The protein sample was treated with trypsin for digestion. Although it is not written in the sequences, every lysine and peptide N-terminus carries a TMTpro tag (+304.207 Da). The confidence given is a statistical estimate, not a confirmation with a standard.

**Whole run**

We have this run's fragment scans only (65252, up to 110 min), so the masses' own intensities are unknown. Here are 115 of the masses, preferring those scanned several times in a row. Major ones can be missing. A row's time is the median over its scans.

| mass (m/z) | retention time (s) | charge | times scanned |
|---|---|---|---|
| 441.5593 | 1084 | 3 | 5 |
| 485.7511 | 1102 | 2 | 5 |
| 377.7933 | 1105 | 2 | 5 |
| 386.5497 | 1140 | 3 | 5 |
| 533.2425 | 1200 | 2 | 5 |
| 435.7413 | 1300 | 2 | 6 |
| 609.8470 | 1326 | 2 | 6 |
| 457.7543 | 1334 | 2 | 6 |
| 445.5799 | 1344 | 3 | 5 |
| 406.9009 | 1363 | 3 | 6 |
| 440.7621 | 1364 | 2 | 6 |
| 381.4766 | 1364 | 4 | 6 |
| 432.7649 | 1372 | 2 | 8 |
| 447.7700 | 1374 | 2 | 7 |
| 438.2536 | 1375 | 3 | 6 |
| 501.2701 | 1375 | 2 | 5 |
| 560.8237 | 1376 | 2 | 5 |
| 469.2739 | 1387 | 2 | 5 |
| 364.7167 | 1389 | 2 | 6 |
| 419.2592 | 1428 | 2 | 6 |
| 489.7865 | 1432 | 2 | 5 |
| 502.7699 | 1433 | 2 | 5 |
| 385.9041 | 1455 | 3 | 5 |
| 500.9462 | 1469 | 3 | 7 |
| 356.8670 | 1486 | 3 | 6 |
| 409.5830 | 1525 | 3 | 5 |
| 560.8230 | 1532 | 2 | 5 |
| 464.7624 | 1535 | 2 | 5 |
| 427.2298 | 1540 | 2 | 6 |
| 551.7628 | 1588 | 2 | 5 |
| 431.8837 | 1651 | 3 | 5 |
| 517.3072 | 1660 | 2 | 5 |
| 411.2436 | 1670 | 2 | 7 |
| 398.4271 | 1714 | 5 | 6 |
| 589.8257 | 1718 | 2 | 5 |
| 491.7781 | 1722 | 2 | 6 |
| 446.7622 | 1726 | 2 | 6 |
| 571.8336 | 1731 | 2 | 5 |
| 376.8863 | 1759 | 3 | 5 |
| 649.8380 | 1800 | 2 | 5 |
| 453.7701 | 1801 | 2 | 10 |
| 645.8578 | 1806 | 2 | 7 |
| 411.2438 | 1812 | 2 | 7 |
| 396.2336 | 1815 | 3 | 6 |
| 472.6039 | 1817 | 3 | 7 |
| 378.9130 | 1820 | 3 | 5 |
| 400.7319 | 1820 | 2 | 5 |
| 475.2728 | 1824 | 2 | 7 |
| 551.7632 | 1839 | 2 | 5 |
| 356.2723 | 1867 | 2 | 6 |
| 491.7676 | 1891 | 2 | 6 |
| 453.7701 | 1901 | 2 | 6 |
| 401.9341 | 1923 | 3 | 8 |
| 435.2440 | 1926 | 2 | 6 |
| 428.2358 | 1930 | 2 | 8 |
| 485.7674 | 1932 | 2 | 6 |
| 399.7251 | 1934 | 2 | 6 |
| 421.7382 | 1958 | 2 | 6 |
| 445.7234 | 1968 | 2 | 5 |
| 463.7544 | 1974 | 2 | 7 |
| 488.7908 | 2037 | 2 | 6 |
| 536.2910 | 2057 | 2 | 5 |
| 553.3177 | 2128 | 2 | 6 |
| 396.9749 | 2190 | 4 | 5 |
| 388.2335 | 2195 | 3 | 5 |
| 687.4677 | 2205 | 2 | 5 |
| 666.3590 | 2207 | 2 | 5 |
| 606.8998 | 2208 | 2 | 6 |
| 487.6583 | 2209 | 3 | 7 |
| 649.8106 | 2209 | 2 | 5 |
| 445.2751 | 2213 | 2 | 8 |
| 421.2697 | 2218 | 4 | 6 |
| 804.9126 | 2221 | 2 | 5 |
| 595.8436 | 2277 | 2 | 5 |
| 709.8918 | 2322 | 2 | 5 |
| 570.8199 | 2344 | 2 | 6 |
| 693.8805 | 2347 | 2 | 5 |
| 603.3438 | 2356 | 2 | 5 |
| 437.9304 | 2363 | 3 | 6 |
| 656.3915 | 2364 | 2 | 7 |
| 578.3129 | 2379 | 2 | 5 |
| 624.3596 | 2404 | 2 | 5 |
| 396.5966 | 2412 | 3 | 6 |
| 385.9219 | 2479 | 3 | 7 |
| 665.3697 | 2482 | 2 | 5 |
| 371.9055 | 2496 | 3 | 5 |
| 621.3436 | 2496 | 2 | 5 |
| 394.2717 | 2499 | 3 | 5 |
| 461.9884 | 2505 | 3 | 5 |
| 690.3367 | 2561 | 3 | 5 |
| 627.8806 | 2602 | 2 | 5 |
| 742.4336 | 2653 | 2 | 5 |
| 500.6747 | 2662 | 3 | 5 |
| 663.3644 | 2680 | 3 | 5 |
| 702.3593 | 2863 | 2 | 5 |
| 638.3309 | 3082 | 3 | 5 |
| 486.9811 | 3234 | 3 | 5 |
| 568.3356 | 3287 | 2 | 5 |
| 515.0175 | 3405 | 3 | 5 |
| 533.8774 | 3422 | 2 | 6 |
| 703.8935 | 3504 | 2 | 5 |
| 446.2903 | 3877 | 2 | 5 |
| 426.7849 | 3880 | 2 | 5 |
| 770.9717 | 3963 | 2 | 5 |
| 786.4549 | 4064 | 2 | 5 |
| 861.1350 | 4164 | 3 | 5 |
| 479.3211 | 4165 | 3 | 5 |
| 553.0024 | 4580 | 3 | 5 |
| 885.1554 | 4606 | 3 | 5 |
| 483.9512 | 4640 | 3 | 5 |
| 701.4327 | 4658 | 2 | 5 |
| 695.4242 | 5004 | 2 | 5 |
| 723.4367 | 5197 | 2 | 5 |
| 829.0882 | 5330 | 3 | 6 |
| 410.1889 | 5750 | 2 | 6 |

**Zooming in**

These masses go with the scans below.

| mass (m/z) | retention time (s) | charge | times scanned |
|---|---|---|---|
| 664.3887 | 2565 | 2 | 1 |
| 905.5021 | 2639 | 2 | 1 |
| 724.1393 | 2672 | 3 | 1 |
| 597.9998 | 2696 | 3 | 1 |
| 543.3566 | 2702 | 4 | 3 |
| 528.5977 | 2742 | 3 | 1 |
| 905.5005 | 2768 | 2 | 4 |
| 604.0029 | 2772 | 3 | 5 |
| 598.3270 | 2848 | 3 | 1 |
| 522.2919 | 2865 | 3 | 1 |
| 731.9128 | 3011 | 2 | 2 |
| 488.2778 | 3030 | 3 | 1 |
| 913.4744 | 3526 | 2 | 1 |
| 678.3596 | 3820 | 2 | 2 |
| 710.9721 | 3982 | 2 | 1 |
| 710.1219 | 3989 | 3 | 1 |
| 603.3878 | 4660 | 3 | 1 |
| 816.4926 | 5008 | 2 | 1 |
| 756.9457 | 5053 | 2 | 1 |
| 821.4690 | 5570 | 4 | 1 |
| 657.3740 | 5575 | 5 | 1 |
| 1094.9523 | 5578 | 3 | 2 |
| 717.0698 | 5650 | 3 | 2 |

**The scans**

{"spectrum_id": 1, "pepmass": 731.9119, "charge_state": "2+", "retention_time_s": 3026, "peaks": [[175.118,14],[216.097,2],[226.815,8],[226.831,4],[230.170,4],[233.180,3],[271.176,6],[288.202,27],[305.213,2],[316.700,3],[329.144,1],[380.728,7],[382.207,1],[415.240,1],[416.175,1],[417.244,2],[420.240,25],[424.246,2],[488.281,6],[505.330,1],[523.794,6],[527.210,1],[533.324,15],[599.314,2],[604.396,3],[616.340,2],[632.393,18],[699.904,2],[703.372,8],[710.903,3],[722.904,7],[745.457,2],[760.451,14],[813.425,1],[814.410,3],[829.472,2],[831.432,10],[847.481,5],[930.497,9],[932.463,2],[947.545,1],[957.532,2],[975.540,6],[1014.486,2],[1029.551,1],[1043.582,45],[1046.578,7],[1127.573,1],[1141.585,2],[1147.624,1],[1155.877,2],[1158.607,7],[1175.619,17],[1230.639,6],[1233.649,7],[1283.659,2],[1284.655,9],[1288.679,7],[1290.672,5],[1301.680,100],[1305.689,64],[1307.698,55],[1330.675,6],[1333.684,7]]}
Candidates:
1) DLVQSQAEIR (confidence 0.99)
Fragment annotation:
y(1) 175.12
int. QS 216.10
y(2)-NH3 271.18
y(2) 288.20
intact tag 305.21
int. QAE 329.14
int. SQAE 416.18
y(3) 417.24
b(1) 420.24
y(4) 488.28
a(2) 505.33
b(2) 533.32
y(5)-NH3 599.31
a(3) 604.40
y(5) 616.34
b(3) 632.39
y(6) 703.37
precursor-H2O 2+ 722.90
b(4) 760.45
y(7)-H2O 813.43
y(7)-NH3 814.41
b(5)-H2O 829.47
y(7) 831.43
b(5) 847.48
y(8) 930.50
a(6) 947.55
b(6)-H2O 957.53
b(6) 975.54
b(7)-NH3 1029.55
y(9) 1043.58
b(7) 1046.58
a(8) 1147.62
b(8) 1175.62

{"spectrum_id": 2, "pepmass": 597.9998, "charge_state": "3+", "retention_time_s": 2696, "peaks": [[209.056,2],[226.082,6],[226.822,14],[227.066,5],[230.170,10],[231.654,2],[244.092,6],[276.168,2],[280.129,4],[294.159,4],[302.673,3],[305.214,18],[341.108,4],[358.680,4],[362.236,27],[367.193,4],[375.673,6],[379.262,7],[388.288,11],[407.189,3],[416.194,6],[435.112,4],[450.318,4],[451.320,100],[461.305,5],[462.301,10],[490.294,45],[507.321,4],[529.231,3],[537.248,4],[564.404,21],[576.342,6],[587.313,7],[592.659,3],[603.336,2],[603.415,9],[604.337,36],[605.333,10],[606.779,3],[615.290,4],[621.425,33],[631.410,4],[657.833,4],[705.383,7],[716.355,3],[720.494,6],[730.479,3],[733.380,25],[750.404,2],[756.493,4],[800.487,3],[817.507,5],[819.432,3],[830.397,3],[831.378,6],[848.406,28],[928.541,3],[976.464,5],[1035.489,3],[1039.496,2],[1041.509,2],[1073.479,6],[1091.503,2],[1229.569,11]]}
Candidates: no reliable match

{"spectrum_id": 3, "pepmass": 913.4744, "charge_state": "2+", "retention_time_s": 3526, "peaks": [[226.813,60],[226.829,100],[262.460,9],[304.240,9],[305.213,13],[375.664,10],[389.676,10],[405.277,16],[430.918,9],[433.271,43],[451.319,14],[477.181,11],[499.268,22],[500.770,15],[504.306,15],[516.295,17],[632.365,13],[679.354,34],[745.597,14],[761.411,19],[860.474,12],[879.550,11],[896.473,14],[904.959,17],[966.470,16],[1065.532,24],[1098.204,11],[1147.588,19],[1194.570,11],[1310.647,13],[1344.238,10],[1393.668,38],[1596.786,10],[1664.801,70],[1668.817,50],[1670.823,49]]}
Candidates:
1) QAQEVSAEYPMIR (confidence 0.99)
Fragment annotation:
intact tag 305.21
a(1) 405.28
b(1) 433.27
y(4)-NH3 499.27
b(2) 504.31
y(4) 516.30
b(3) 632.37
y(5) 679.35
b(4) 761.41
b(5) 860.47
precursor-NH3 2+ 904.96
y(8) 966.47
y(9) 1065.53
b(8) 1147.59
y(10) 1194.57
b(9) 1310.65
y(12) 1393.67

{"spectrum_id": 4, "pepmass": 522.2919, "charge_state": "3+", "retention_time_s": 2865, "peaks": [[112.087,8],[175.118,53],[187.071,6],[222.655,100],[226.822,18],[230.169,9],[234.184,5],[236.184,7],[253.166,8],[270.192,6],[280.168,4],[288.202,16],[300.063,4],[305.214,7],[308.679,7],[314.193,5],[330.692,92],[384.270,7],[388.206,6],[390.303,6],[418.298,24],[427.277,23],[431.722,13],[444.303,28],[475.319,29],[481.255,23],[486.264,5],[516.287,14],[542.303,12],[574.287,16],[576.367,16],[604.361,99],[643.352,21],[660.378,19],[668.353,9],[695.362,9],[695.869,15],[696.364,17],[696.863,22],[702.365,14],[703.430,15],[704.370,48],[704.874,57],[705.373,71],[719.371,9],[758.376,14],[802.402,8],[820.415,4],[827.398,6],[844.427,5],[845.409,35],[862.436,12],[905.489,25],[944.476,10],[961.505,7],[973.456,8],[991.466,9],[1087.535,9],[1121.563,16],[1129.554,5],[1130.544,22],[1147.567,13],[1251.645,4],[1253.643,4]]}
Candidates:
1) LGEVSDTDIRR (confidence 0.99)
Fragment annotation:
immonium R-NH3 112.09
y(1) 175.12
int. GE 187.07
y(3) 2+ 222.66
int. IR 270.19
y(4) 2+ 280.17
intact tag 305.21
y(2)-NH3 314.19
y(5) 2+ 330.69
y(6) 2+ 388.21
a(1) 390.30
b(1) 418.30
y(3)-NH3 427.28
y(7) 2+ 431.72
y(3) 444.30
b(2) 475.32
y(8) 2+ 481.26
int. TDIR 486.26
precursor-H2O 3+ 516.29
y(4)-NH3 542.30
y(10) 2+ 574.29
a(3) 576.37
b(3) 604.36
y(5)-NH3 643.35
y(5) 660.38
b(4) 703.43
y(6)-NH3 758.38
y(7)-H2O 844.43
y(7)-NH3 845.41
y(7) 862.44
b(6) 905.49
y(8)-NH3 944.48
y(8) 961.51
b(8) 1121.56
y(10)-H2O 1129.55
y(10)-NH3 1130.54
y(10) 1147.57

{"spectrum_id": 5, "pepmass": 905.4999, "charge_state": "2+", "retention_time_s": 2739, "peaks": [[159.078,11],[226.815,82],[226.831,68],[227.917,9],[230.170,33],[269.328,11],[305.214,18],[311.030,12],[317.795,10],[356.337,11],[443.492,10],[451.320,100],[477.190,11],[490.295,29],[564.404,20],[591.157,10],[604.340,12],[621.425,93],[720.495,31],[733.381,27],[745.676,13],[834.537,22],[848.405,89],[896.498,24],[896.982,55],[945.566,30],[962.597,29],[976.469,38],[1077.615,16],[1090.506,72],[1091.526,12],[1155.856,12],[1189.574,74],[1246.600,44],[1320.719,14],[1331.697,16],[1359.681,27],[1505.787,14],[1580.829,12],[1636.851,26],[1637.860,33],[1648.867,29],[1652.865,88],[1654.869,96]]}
Candidates:
1) GQNEDQNVGIK (confidence 0.99)
Fragment annotation:
intact tag 305.21
y(1) 451.32
b(2) 490.30
y(2) 564.40
b(3) 604.34
y(3) 621.43
y(4) 720.50
b(4) 733.38
y(5) 834.54
b(5) 848.41
precursor-H2O 2+ 896.50
precursor-NH3 2+ 896.98
y(6)-NH3 945.57
y(6) 962.60
b(6) 976.47
y(7) 1077.62
b(7) 1090.51
b(8) 1189.57
b(9) 1246.60
y(9) 1320.72
b(10) 1359.68

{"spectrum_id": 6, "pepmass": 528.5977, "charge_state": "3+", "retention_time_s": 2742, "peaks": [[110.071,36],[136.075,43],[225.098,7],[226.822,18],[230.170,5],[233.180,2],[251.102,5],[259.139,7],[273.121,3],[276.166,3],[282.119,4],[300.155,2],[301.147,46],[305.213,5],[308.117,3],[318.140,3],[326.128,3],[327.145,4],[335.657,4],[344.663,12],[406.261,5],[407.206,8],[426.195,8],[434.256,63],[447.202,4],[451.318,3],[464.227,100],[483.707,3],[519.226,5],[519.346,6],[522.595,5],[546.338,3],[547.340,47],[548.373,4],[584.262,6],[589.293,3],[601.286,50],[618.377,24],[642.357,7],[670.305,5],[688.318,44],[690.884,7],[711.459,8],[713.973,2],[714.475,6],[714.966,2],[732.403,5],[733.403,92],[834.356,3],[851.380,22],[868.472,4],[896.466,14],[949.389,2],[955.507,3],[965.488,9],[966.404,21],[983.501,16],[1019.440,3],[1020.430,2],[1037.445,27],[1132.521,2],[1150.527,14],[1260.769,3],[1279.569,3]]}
Candidates:
1) EIADYSHGMTR (confidence 0.99)
Fragment annotation:
immonium H 110.07
immonium Y 136.08
int. SH 225.10
int. YS 251.10
y(2)-NH3 259.14
y(2) 276.17
int. SHG 282.12
int. IAD 300.16
y(5) 2+ 301.15
intact tag 305.21
int. HGM 326.13
y(6)-H2O 2+ 335.66
y(6) 2+ 344.66
a(1) 406.26
y(3) 407.21
y(7) 2+ 426.20
b(1) 434.26
y(4)-NH3 447.20
y(4) 464.23
y(8) 2+ 483.71
y(9) 2+ 519.23
a(2) 519.35
precursor-H2O 3+ 522.60
b(2) 547.34
y(5)-NH3 584.26
b(8) 2+ 589.29
y(5) 601.29
b(3) 618.38
y(6)-H2O 670.31
y(6) 688.32
b(4) 733.40
y(7)-NH3 834.36
y(7) 851.38
a(5) 868.47
b(5) 896.47
y(8)-NH3 949.39
a(6) 955.51
b(6)-H2O 965.49
y(8) 966.40
b(6) 983.50
y(9)-H2O 1019.44
y(9) 1037.45
y(10)-H2O 1132.52
y(10) 1150.53

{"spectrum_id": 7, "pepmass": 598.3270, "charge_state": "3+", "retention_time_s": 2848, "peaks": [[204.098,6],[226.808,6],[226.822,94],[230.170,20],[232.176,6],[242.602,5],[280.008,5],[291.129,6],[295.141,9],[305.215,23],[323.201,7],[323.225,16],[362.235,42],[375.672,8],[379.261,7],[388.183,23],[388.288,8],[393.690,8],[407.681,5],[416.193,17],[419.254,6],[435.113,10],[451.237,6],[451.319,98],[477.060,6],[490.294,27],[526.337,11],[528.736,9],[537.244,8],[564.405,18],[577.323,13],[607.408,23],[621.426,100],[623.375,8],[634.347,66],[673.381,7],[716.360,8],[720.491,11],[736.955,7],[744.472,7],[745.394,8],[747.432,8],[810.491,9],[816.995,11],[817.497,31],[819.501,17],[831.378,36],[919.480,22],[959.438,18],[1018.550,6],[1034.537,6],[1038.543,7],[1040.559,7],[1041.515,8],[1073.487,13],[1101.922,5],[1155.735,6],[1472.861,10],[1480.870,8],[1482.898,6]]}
Against scan 5, this peptide measures about 17.03 Da lighter. The peaks in common include that scan's b(2), y(1), y(2), y(3) and y(4). Shifted by that mass: that scan's b(4) to 716.36, b(5) to 831.38, b(6) to 959.44, b(7) to 1073.49.
Candidates:
1) GQN(-17.03)EDQNVGIK (confidence 0.70)
Fragment annotation:
intact tag 305.22
b(1) 362.24
y(1) 451.32
b(2) 490.29
y(2) 564.41
y(3) 621.43
b(4) 716.36
y(4) 720.49
b(5) 831.38
b(6) 959.44
b(7) 1073.49

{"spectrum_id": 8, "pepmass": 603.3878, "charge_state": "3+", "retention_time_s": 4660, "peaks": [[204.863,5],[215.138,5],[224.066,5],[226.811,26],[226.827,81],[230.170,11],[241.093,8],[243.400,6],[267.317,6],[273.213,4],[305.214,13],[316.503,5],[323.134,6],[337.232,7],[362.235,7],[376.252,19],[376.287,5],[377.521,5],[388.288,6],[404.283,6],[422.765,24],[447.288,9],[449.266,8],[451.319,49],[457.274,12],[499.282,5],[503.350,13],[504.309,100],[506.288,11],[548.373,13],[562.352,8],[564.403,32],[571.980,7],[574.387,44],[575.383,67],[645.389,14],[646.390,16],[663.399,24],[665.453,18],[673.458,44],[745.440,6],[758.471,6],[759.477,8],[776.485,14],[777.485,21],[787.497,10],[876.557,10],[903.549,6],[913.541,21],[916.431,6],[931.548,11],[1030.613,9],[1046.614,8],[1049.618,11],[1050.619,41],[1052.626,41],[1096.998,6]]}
Candidates:
1) VVAVNGSVLTIK (confidence 0.99)
Fragment annotation:
intact tag 305.21
a(1) 376.29
b(1) 404.28
y(1) 451.32
b(2) 503.35
y(2) 564.40
b(3) 574.39
y(3) 665.45
b(4) 673.46
b(5) 787.50
b(7)-H2O 913.54
b(7) 931.55
b(8) 1030.61

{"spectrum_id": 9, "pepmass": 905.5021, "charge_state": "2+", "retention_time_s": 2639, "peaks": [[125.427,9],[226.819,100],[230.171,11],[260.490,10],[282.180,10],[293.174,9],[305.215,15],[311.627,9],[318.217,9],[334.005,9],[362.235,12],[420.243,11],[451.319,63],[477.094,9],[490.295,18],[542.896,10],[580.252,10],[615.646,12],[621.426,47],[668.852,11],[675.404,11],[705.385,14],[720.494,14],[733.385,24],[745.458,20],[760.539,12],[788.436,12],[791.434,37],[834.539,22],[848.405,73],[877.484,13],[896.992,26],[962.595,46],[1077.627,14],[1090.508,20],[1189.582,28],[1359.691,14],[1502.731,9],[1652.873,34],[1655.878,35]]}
The same precursor as scan 5, but 2 min earlier. The peaks in common include scan 5's b(8), b(10), y(1), y(3), y(4), y(5), y(6) and y(7).
Candidates:
1) GQNEDQNVGIK (confidence 0.99)
Fragment annotation:
intact tag 305.22
b(1) 362.24
y(1) 451.32
b(2) 490.30
y(3) 621.43
a(4) 705.39
y(4) 720.49
b(4) 733.39
y(5) 834.54
b(5) 848.41
precursor-NH3 2+ 896.99
y(6) 962.60
y(7) 1077.63
b(7) 1090.51
b(8) 1189.58
b(10) 1359.69

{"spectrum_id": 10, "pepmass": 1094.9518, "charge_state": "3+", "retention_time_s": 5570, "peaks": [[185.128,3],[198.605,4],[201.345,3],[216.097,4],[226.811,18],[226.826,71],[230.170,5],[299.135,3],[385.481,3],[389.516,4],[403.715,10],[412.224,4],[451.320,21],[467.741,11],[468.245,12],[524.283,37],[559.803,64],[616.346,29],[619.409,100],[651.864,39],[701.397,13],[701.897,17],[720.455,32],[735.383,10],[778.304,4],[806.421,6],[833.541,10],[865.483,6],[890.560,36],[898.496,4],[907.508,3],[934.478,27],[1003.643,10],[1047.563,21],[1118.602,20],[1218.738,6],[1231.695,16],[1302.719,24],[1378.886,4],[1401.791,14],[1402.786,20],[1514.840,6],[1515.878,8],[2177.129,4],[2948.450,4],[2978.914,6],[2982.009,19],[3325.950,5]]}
Candidates:
1) SLDDAQIALAVINTTYASQIGLTPAK (confidence 0.99)
Fragment annotation:
int. IA 185.13
int. NT 216.10
y(1) 451.32
y(3) 619.41
y(4) 720.46
b(4) 735.38
b(5) 806.42
y(5) 833.54
y(6) 890.56
b(6) 934.48
y(7) 1003.64
b(7) 1047.56
b(8) 1118.60
y(9) 1218.74
b(9) 1231.70
b(10) 1302.72
b(11) 1401.79
b(11) iso1 1402.79

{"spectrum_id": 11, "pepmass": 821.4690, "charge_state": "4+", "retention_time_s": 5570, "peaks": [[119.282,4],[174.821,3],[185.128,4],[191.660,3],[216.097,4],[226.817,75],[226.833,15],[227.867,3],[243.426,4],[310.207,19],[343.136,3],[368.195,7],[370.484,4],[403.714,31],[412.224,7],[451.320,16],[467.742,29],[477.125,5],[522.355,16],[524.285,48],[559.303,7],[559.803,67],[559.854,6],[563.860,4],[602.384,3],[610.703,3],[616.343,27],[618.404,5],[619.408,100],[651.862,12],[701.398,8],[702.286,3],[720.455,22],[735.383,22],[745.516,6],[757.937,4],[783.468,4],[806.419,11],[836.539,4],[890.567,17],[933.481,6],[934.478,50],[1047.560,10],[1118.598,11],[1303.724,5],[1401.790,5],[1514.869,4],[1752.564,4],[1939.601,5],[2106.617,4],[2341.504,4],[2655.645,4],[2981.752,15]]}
The same neutral mass as scan 10, at another charge and at about the same time. Recurring here: that scan's b(6), b(7), b(8), b(11), y(1), y(3), y(4) and y(6).
Candidates:
1) SLDDAQIALAVINTTYASQIGLTPAK (confidence 0.90)
Fragment annotation:
int. IA 185.13
int. NT 216.10
y(3) 2+ 310.21
y(1) 451.32
y(2) 522.36
y(3)-NH3 602.38
y(3) 619.41
y(4) 720.46
b(4) 735.38
b(5) 806.42
y(6) 890.57
b(6) 934.48
b(7) 1047.56
b(8) 1118.60
b(11) 1401.79
b(12) 1514.87

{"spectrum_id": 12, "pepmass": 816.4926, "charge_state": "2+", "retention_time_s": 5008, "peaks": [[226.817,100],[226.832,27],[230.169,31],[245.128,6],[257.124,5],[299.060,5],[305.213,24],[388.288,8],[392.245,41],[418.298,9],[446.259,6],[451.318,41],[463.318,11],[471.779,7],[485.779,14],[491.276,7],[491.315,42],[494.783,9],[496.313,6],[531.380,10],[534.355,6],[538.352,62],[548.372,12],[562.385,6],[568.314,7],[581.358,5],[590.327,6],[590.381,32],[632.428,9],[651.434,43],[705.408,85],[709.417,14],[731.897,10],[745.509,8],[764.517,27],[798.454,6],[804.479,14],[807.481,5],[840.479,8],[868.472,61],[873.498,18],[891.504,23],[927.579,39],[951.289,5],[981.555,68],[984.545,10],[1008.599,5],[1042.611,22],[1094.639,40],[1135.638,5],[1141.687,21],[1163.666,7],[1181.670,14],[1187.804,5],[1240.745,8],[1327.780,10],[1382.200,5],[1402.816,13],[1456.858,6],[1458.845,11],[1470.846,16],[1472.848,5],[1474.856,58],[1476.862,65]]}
Candidates:
1) SVVDYLISK (confidence 0.99)
Fragment annotation:
intact tag 305.21
b(1) 392.25
y(1) 451.32
a(2) 463.32
b(2) 491.32
y(2) 538.35
a(3) 562.39
b(3) 590.38
y(3) 651.43
b(4) 705.41
y(4) 764.52
precursor-H2O 2+ 807.48
a(5) 840.48
b(5) 868.47
y(5) 927.58
b(6) 981.56
y(6) 1042.61
b(7) 1094.64
b(8)-H2O 1163.67
b(8) 1181.67
y(8) 1240.75

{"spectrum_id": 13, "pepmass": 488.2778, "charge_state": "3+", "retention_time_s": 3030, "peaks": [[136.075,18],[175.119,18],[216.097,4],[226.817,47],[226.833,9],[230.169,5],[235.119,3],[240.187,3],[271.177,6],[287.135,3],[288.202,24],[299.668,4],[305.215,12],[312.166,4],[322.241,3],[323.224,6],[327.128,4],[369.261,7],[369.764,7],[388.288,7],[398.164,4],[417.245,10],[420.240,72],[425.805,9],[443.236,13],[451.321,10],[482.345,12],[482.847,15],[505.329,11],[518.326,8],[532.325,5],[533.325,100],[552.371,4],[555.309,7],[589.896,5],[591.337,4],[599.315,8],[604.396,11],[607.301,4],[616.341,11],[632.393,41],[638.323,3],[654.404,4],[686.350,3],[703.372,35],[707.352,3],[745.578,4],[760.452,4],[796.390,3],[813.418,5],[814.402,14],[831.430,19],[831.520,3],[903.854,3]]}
Same neutral mass as scan 1, in a different charge state and at about the same time. The peaks in common include that scan's b(3), b(4), y(1), y(2), y(3), y(5), y(6) and y(7).
Candidates:
1) DLVQSQAEIR (confidence 0.99)
Fragment annotation:
y(1) 175.12
int. QS 216.10
y(2)-NH3 271.18
int. SQA 287.14
y(2) 288.20
y(5)-H2O 2+ 299.67
intact tag 305.22
y(3) 417.25
b(1) 420.24
a(2) 505.33
b(2) 533.33
y(5)-NH3 599.32
a(3) 604.40
y(5) 616.34
b(3) 632.39
y(6)-NH3 686.35
y(6) 703.37
b(4) 760.45
y(7)-H2O 813.42
y(7)-NH3 814.40
y(7) 831.43

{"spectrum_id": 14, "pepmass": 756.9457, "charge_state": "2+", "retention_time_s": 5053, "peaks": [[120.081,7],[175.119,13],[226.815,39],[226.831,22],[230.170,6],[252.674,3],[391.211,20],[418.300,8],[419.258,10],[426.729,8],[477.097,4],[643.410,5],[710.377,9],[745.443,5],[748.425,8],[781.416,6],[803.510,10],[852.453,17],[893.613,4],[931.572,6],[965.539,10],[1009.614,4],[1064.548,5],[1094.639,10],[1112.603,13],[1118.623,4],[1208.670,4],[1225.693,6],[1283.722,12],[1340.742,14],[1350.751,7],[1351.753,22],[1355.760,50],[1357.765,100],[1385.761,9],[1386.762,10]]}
Candidates:
1) NYQAALFILR (confidence 0.99)
Fragment annotation:
immonium F 120.08
y(1) 175.12
b(1) 419.26
b(3) 710.38
precursor-NH3 2+ 748.43
b(4) 781.42
y(7) 803.51
b(5) 852.45
y(8) 931.57
b(6) 965.54
y(9) 1094.64
b(7) 1112.60
b(8)-NH3 1208.67
b(8) 1225.69

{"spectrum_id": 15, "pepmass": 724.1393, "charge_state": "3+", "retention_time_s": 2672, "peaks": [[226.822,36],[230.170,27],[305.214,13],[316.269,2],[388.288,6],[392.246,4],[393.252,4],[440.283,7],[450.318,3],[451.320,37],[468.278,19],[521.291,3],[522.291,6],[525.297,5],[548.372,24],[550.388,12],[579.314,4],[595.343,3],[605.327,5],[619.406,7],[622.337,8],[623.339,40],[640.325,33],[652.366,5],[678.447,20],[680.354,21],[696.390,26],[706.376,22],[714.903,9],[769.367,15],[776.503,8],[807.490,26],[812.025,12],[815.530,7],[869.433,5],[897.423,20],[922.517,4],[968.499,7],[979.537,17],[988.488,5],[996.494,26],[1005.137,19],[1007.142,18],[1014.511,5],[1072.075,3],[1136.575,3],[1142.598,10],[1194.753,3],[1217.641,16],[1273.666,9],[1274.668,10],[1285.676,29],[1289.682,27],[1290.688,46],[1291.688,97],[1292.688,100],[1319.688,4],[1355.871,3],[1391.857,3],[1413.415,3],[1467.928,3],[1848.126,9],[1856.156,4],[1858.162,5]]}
Candidates:
1) KGKEPVAPK (confidence 0.90)
Fragment annotation:
intact tag 305.21
y(1) 451.32
y(2) 548.37
y(3) 619.41
b(4) 2+ 678.45
b(6) 2+ 776.50
b(7) 2+ 812.03
y(5) 815.53
b(4) 1355.87
Probably co-isolated: YGDEQVK (2+, m/z 723.91): b(2) 525.30, y(2) 550.39, b(3) 640.33, b(4) 769.37, y(4) 807.49, b(5) 897.42, y(5) 922.52, y(6) 979.54, b(6) 996.49

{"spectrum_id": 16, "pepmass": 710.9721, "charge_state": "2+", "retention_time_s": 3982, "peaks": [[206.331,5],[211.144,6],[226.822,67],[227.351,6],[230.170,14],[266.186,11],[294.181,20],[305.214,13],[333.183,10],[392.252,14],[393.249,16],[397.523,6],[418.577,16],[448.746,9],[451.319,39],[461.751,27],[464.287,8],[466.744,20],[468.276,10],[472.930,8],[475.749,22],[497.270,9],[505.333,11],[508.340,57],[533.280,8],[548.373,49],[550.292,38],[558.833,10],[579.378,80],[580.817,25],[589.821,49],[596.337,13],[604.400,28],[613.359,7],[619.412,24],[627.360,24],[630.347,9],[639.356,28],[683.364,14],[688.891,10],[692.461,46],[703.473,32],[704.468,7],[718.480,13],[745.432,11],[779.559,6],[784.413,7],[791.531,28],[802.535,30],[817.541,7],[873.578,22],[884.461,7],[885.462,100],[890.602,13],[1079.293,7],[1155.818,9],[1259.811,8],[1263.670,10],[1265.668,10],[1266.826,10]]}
Candidates:
1) SLVVVAPK (confidence 0.99)
Fragment annotation:
intact tag 305.21
b(1) 392.25
y(1) 451.32
b(2) 505.33
y(2) 548.37
b(3) 604.40
y(3) 619.41
b(4) 703.47
y(4) 718.48
b(5) 802.54
y(5) 817.54
b(6) 873.58

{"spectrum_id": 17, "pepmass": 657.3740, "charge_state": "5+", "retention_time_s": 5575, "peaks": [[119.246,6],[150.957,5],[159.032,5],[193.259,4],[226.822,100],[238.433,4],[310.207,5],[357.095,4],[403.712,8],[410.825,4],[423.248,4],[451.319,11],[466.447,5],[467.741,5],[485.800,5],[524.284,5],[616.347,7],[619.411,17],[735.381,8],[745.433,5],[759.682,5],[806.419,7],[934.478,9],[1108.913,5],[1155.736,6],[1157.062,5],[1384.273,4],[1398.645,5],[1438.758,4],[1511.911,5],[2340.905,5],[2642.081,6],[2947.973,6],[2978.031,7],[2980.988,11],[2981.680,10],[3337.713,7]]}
The same neutral mass as scan 10, in a different charge state and at about the same time. Recurring here: that scan's b(4), b(5), b(6), y(1) and y(3).
Candidates:
1) SLDDAQIALAVINTTYASQIGLTPAK (confidence 0.60)
Fragment annotation:
y(3) 2+ 310.21
y(1) 451.32
y(3) 619.41
b(4) 735.38
b(5) 806.42
b(6) 934.48

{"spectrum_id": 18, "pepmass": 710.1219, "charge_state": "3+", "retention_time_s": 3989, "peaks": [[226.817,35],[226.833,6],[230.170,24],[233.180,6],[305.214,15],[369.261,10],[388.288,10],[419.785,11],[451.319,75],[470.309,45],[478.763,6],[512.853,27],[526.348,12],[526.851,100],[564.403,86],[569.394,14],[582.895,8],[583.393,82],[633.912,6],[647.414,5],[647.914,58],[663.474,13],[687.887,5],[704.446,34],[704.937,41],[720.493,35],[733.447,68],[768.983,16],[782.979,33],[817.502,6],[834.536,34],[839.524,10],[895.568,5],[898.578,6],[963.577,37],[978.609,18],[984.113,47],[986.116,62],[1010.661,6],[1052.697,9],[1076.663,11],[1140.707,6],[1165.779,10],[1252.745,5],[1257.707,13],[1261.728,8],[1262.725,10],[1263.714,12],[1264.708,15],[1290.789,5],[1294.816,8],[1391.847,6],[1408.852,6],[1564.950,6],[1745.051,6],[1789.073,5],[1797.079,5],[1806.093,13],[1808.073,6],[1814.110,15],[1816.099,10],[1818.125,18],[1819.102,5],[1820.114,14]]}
Candidates:
1) KTTLIENGVLK (confidence 0.99)
Fragment annotation:
intact tag 305.21
b(1) 2+ 369.26
b(2) 2+ 419.79
y(1) 451.32
b(3) 2+ 470.31
b(4) 2+ 526.85
y(2) 564.40
b(5) 2+ 583.39
b(6) 2+ 647.91
y(3) 663.47
precursor-NH3 3+ 704.45
b(7) 2+ 704.94
y(4) 720.49
b(8) 2+ 733.45
b(9) 2+ 782.98
y(5)-NH3 817.50
y(5) 834.54
b(10) 2+ 839.52
y(6) 963.58
b(4) 1052.70
y(7) 1076.66
b(5) 1165.78
y(9) 1290.79
b(6) 1294.82
y(10) 1391.85
b(7) 1408.85
b(9) 1564.95

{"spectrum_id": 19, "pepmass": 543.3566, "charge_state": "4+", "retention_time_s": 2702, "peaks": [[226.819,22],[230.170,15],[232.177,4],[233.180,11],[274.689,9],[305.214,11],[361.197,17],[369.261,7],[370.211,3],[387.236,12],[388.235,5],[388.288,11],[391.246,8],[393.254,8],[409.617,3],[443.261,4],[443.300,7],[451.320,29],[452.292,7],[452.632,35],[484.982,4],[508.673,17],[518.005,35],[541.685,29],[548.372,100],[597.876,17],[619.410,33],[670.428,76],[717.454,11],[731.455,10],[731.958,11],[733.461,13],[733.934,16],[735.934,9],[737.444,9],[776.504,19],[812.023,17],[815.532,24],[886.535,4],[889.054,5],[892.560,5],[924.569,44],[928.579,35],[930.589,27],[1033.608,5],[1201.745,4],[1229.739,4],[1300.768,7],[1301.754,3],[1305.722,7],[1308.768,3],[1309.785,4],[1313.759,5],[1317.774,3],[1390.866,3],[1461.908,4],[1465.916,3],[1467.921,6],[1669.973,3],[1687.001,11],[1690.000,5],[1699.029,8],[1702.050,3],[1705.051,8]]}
Same neutral mass as scan 15, at another charge. Shared peaks include scan 15's b(6) 2+, b(7) 2+, y(1), y(2), y(3) and y(5).
Candidates:
1) KGKEPVAPK (confidence 0.99)
Fragment annotation:
y(2) 2+ 274.69
intact tag 305.21
b(1) 2+ 369.26
b(3) 3+ 409.62
y(1) 451.32
b(4) 3+ 452.63
b(5) 3+ 484.98
b(6) 3+ 518.01
b(7) 3+ 541.69
y(2) 548.37
y(3) 619.41
y(8) 2+ 717.45
b(6) 2+ 776.50
b(7) 2+ 812.02
y(5) 815.53

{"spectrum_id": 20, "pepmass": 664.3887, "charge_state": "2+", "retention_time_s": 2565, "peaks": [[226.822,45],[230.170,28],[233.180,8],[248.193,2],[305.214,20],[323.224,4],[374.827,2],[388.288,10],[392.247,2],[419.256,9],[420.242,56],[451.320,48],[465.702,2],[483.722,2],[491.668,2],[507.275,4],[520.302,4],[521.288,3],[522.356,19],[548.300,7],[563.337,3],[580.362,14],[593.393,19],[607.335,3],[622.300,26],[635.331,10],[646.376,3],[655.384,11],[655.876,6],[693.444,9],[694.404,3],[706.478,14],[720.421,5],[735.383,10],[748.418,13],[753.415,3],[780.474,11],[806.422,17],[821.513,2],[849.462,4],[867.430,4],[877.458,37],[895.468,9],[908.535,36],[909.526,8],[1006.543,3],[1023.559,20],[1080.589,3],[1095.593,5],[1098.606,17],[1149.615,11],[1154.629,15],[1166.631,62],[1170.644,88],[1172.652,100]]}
Candidates:
1) N(+0.98)SDIAAK (confidence 0.99)
Fragment annotation:
intact tag 305.21
a(1) 392.25
b(1) 420.24
y(1) 451.32
b(2) 507.28
y(2) 522.36
y(3) 593.39
b(3) 622.30
precursor-H2O 2+ 655.38
precursor-NH3 2+ 655.88
y(4) 706.48
b(4) 735.38
b(5) 806.42
a(6) 849.46
b(6) 877.46
y(6) 908.54

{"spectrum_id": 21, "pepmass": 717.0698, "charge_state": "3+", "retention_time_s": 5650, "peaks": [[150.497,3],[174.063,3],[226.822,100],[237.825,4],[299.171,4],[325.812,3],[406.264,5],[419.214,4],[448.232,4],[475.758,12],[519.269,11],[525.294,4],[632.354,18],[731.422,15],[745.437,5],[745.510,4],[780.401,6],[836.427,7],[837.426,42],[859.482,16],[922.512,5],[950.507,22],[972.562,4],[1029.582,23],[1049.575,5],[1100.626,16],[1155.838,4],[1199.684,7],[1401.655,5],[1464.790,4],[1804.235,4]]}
Candidates:
1) TTTGDGIVAGLQVLAAMAR (confidence 0.99)
Fragment annotation:
int. GLQ 299.17
b(1) 406.26
y(4) 448.23
y(5) 519.27
y(6) 632.35
y(7) 731.42
b(5) 780.40
b(6) 837.43
y(8) 859.48
a(7) 922.51
b(7) 950.51
y(9) 972.56
y(10) 1029.58
b(8) 1049.58
y(11) 1100.63
y(12) 1199.68

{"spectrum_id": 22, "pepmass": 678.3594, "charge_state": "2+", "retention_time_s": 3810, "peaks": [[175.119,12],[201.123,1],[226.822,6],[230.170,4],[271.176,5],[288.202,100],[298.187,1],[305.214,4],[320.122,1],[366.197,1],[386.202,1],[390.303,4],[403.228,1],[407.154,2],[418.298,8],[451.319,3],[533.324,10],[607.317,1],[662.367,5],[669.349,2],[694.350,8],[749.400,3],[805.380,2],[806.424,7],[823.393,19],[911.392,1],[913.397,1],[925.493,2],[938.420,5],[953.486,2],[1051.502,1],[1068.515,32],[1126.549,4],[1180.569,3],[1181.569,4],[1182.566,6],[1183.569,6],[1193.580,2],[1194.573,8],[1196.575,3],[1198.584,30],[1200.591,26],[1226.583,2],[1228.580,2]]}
Candidates:
1) IDESGFDIR (confidence 0.99)
Fragment annotation:
y(1) 175.12
y(2)-NH3 271.18
y(2) 288.20
intact tag 305.21
int. GFD 320.12
y(3)-NH3 386.20
a(1) 390.30
y(3) 403.23
int. SGFD 407.15
b(1) 418.30
b(2) 533.32
y(5) 607.32
b(3) 662.37
precursor-H2O 2+ 669.35
y(6) 694.35
b(4) 749.40
y(7)-H2O 805.38
b(5) 806.42
y(7) 823.39
a(6) 925.49
y(8) 938.42
b(6) 953.49
b(7) 1068.52

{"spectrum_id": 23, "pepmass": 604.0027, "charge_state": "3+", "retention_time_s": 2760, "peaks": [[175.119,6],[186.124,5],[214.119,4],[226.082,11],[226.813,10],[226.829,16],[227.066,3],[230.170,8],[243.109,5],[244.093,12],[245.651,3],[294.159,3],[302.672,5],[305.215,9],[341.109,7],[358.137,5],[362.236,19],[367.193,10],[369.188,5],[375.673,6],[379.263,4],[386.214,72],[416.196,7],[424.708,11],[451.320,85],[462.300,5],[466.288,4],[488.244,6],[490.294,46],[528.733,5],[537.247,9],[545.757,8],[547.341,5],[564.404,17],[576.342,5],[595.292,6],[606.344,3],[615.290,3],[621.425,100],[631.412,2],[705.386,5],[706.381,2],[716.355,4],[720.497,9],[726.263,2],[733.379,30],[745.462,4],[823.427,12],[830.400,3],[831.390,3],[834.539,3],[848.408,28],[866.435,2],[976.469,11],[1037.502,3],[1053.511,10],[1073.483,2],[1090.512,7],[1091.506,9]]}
Same neutral mass as scan 5, in a different charge state and at about the same time. The peaks in common include that scan's b(5), b(6), b(7), y(1), y(2), y(3), y(4) and y(5).
Candidates:
1) GQNEDQNVGIK (confidence 0.99)
Fragment annotation:
int. NV-CO 186.12
int. NV 214.12
int. NE-H2O 226.08
int. QN 243.11
int. NE 244.09
intact tag 305.22
int. DQN 358.14
b(1) 362.24
y(1) 451.32
a(2) 462.30
b(2) 490.29
y(2) 564.40
a(3) 576.34
y(3) 621.43
a(4) 705.39
b(4)-NH3 716.36
y(4) 720.50
b(4) 733.38
b(5)-H2O 830.40
y(5) 834.54
b(5) 848.41
b(6) 976.47
b(7)-NH3 1073.48
b(7) 1090.51
b(7) iso1 1091.51

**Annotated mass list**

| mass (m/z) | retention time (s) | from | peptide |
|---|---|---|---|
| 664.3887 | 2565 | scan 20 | N(+0.98)SDIAAK |
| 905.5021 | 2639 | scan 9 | GQNEDQNVGIK |
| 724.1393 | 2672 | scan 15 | KGKEPVAPK |
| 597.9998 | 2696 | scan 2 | unknown |
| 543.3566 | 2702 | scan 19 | KGKEPVAPK |
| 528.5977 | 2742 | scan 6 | EIADYSHGMTR |
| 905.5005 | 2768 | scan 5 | GQNEDQNVGIK |
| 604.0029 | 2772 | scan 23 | GQNEDQNVGIK |
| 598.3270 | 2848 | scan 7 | GQN(-17.03)EDQNVGIK (uncertain) |
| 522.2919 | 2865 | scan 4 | LGEVSDTDIRR |
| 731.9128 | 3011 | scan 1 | DLVQSQAEIR |
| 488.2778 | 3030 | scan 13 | DLVQSQAEIR |
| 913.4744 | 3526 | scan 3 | QAQEVSAEYPMIR |
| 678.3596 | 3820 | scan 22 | IDESGFDIR |
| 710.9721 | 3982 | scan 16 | SLVVVAPK |
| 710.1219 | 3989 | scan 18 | KTTLIENGVLK |
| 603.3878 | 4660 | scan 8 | VVAVNGSVLTIK |
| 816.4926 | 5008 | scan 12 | SVVDYLISK |
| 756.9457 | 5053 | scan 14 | NYQAALFILR |
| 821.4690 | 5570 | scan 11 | SLDDAQIALAVINTTYASQIGLTPAK |
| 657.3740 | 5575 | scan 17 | SLDDAQIALAVINTTYASQIGLTPAK (uncertain) |
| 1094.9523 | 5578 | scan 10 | SLDDAQIALAVINTTYASQIGLTPAK |
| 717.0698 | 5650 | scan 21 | TTTGDGIVAGLQVLAAMAR |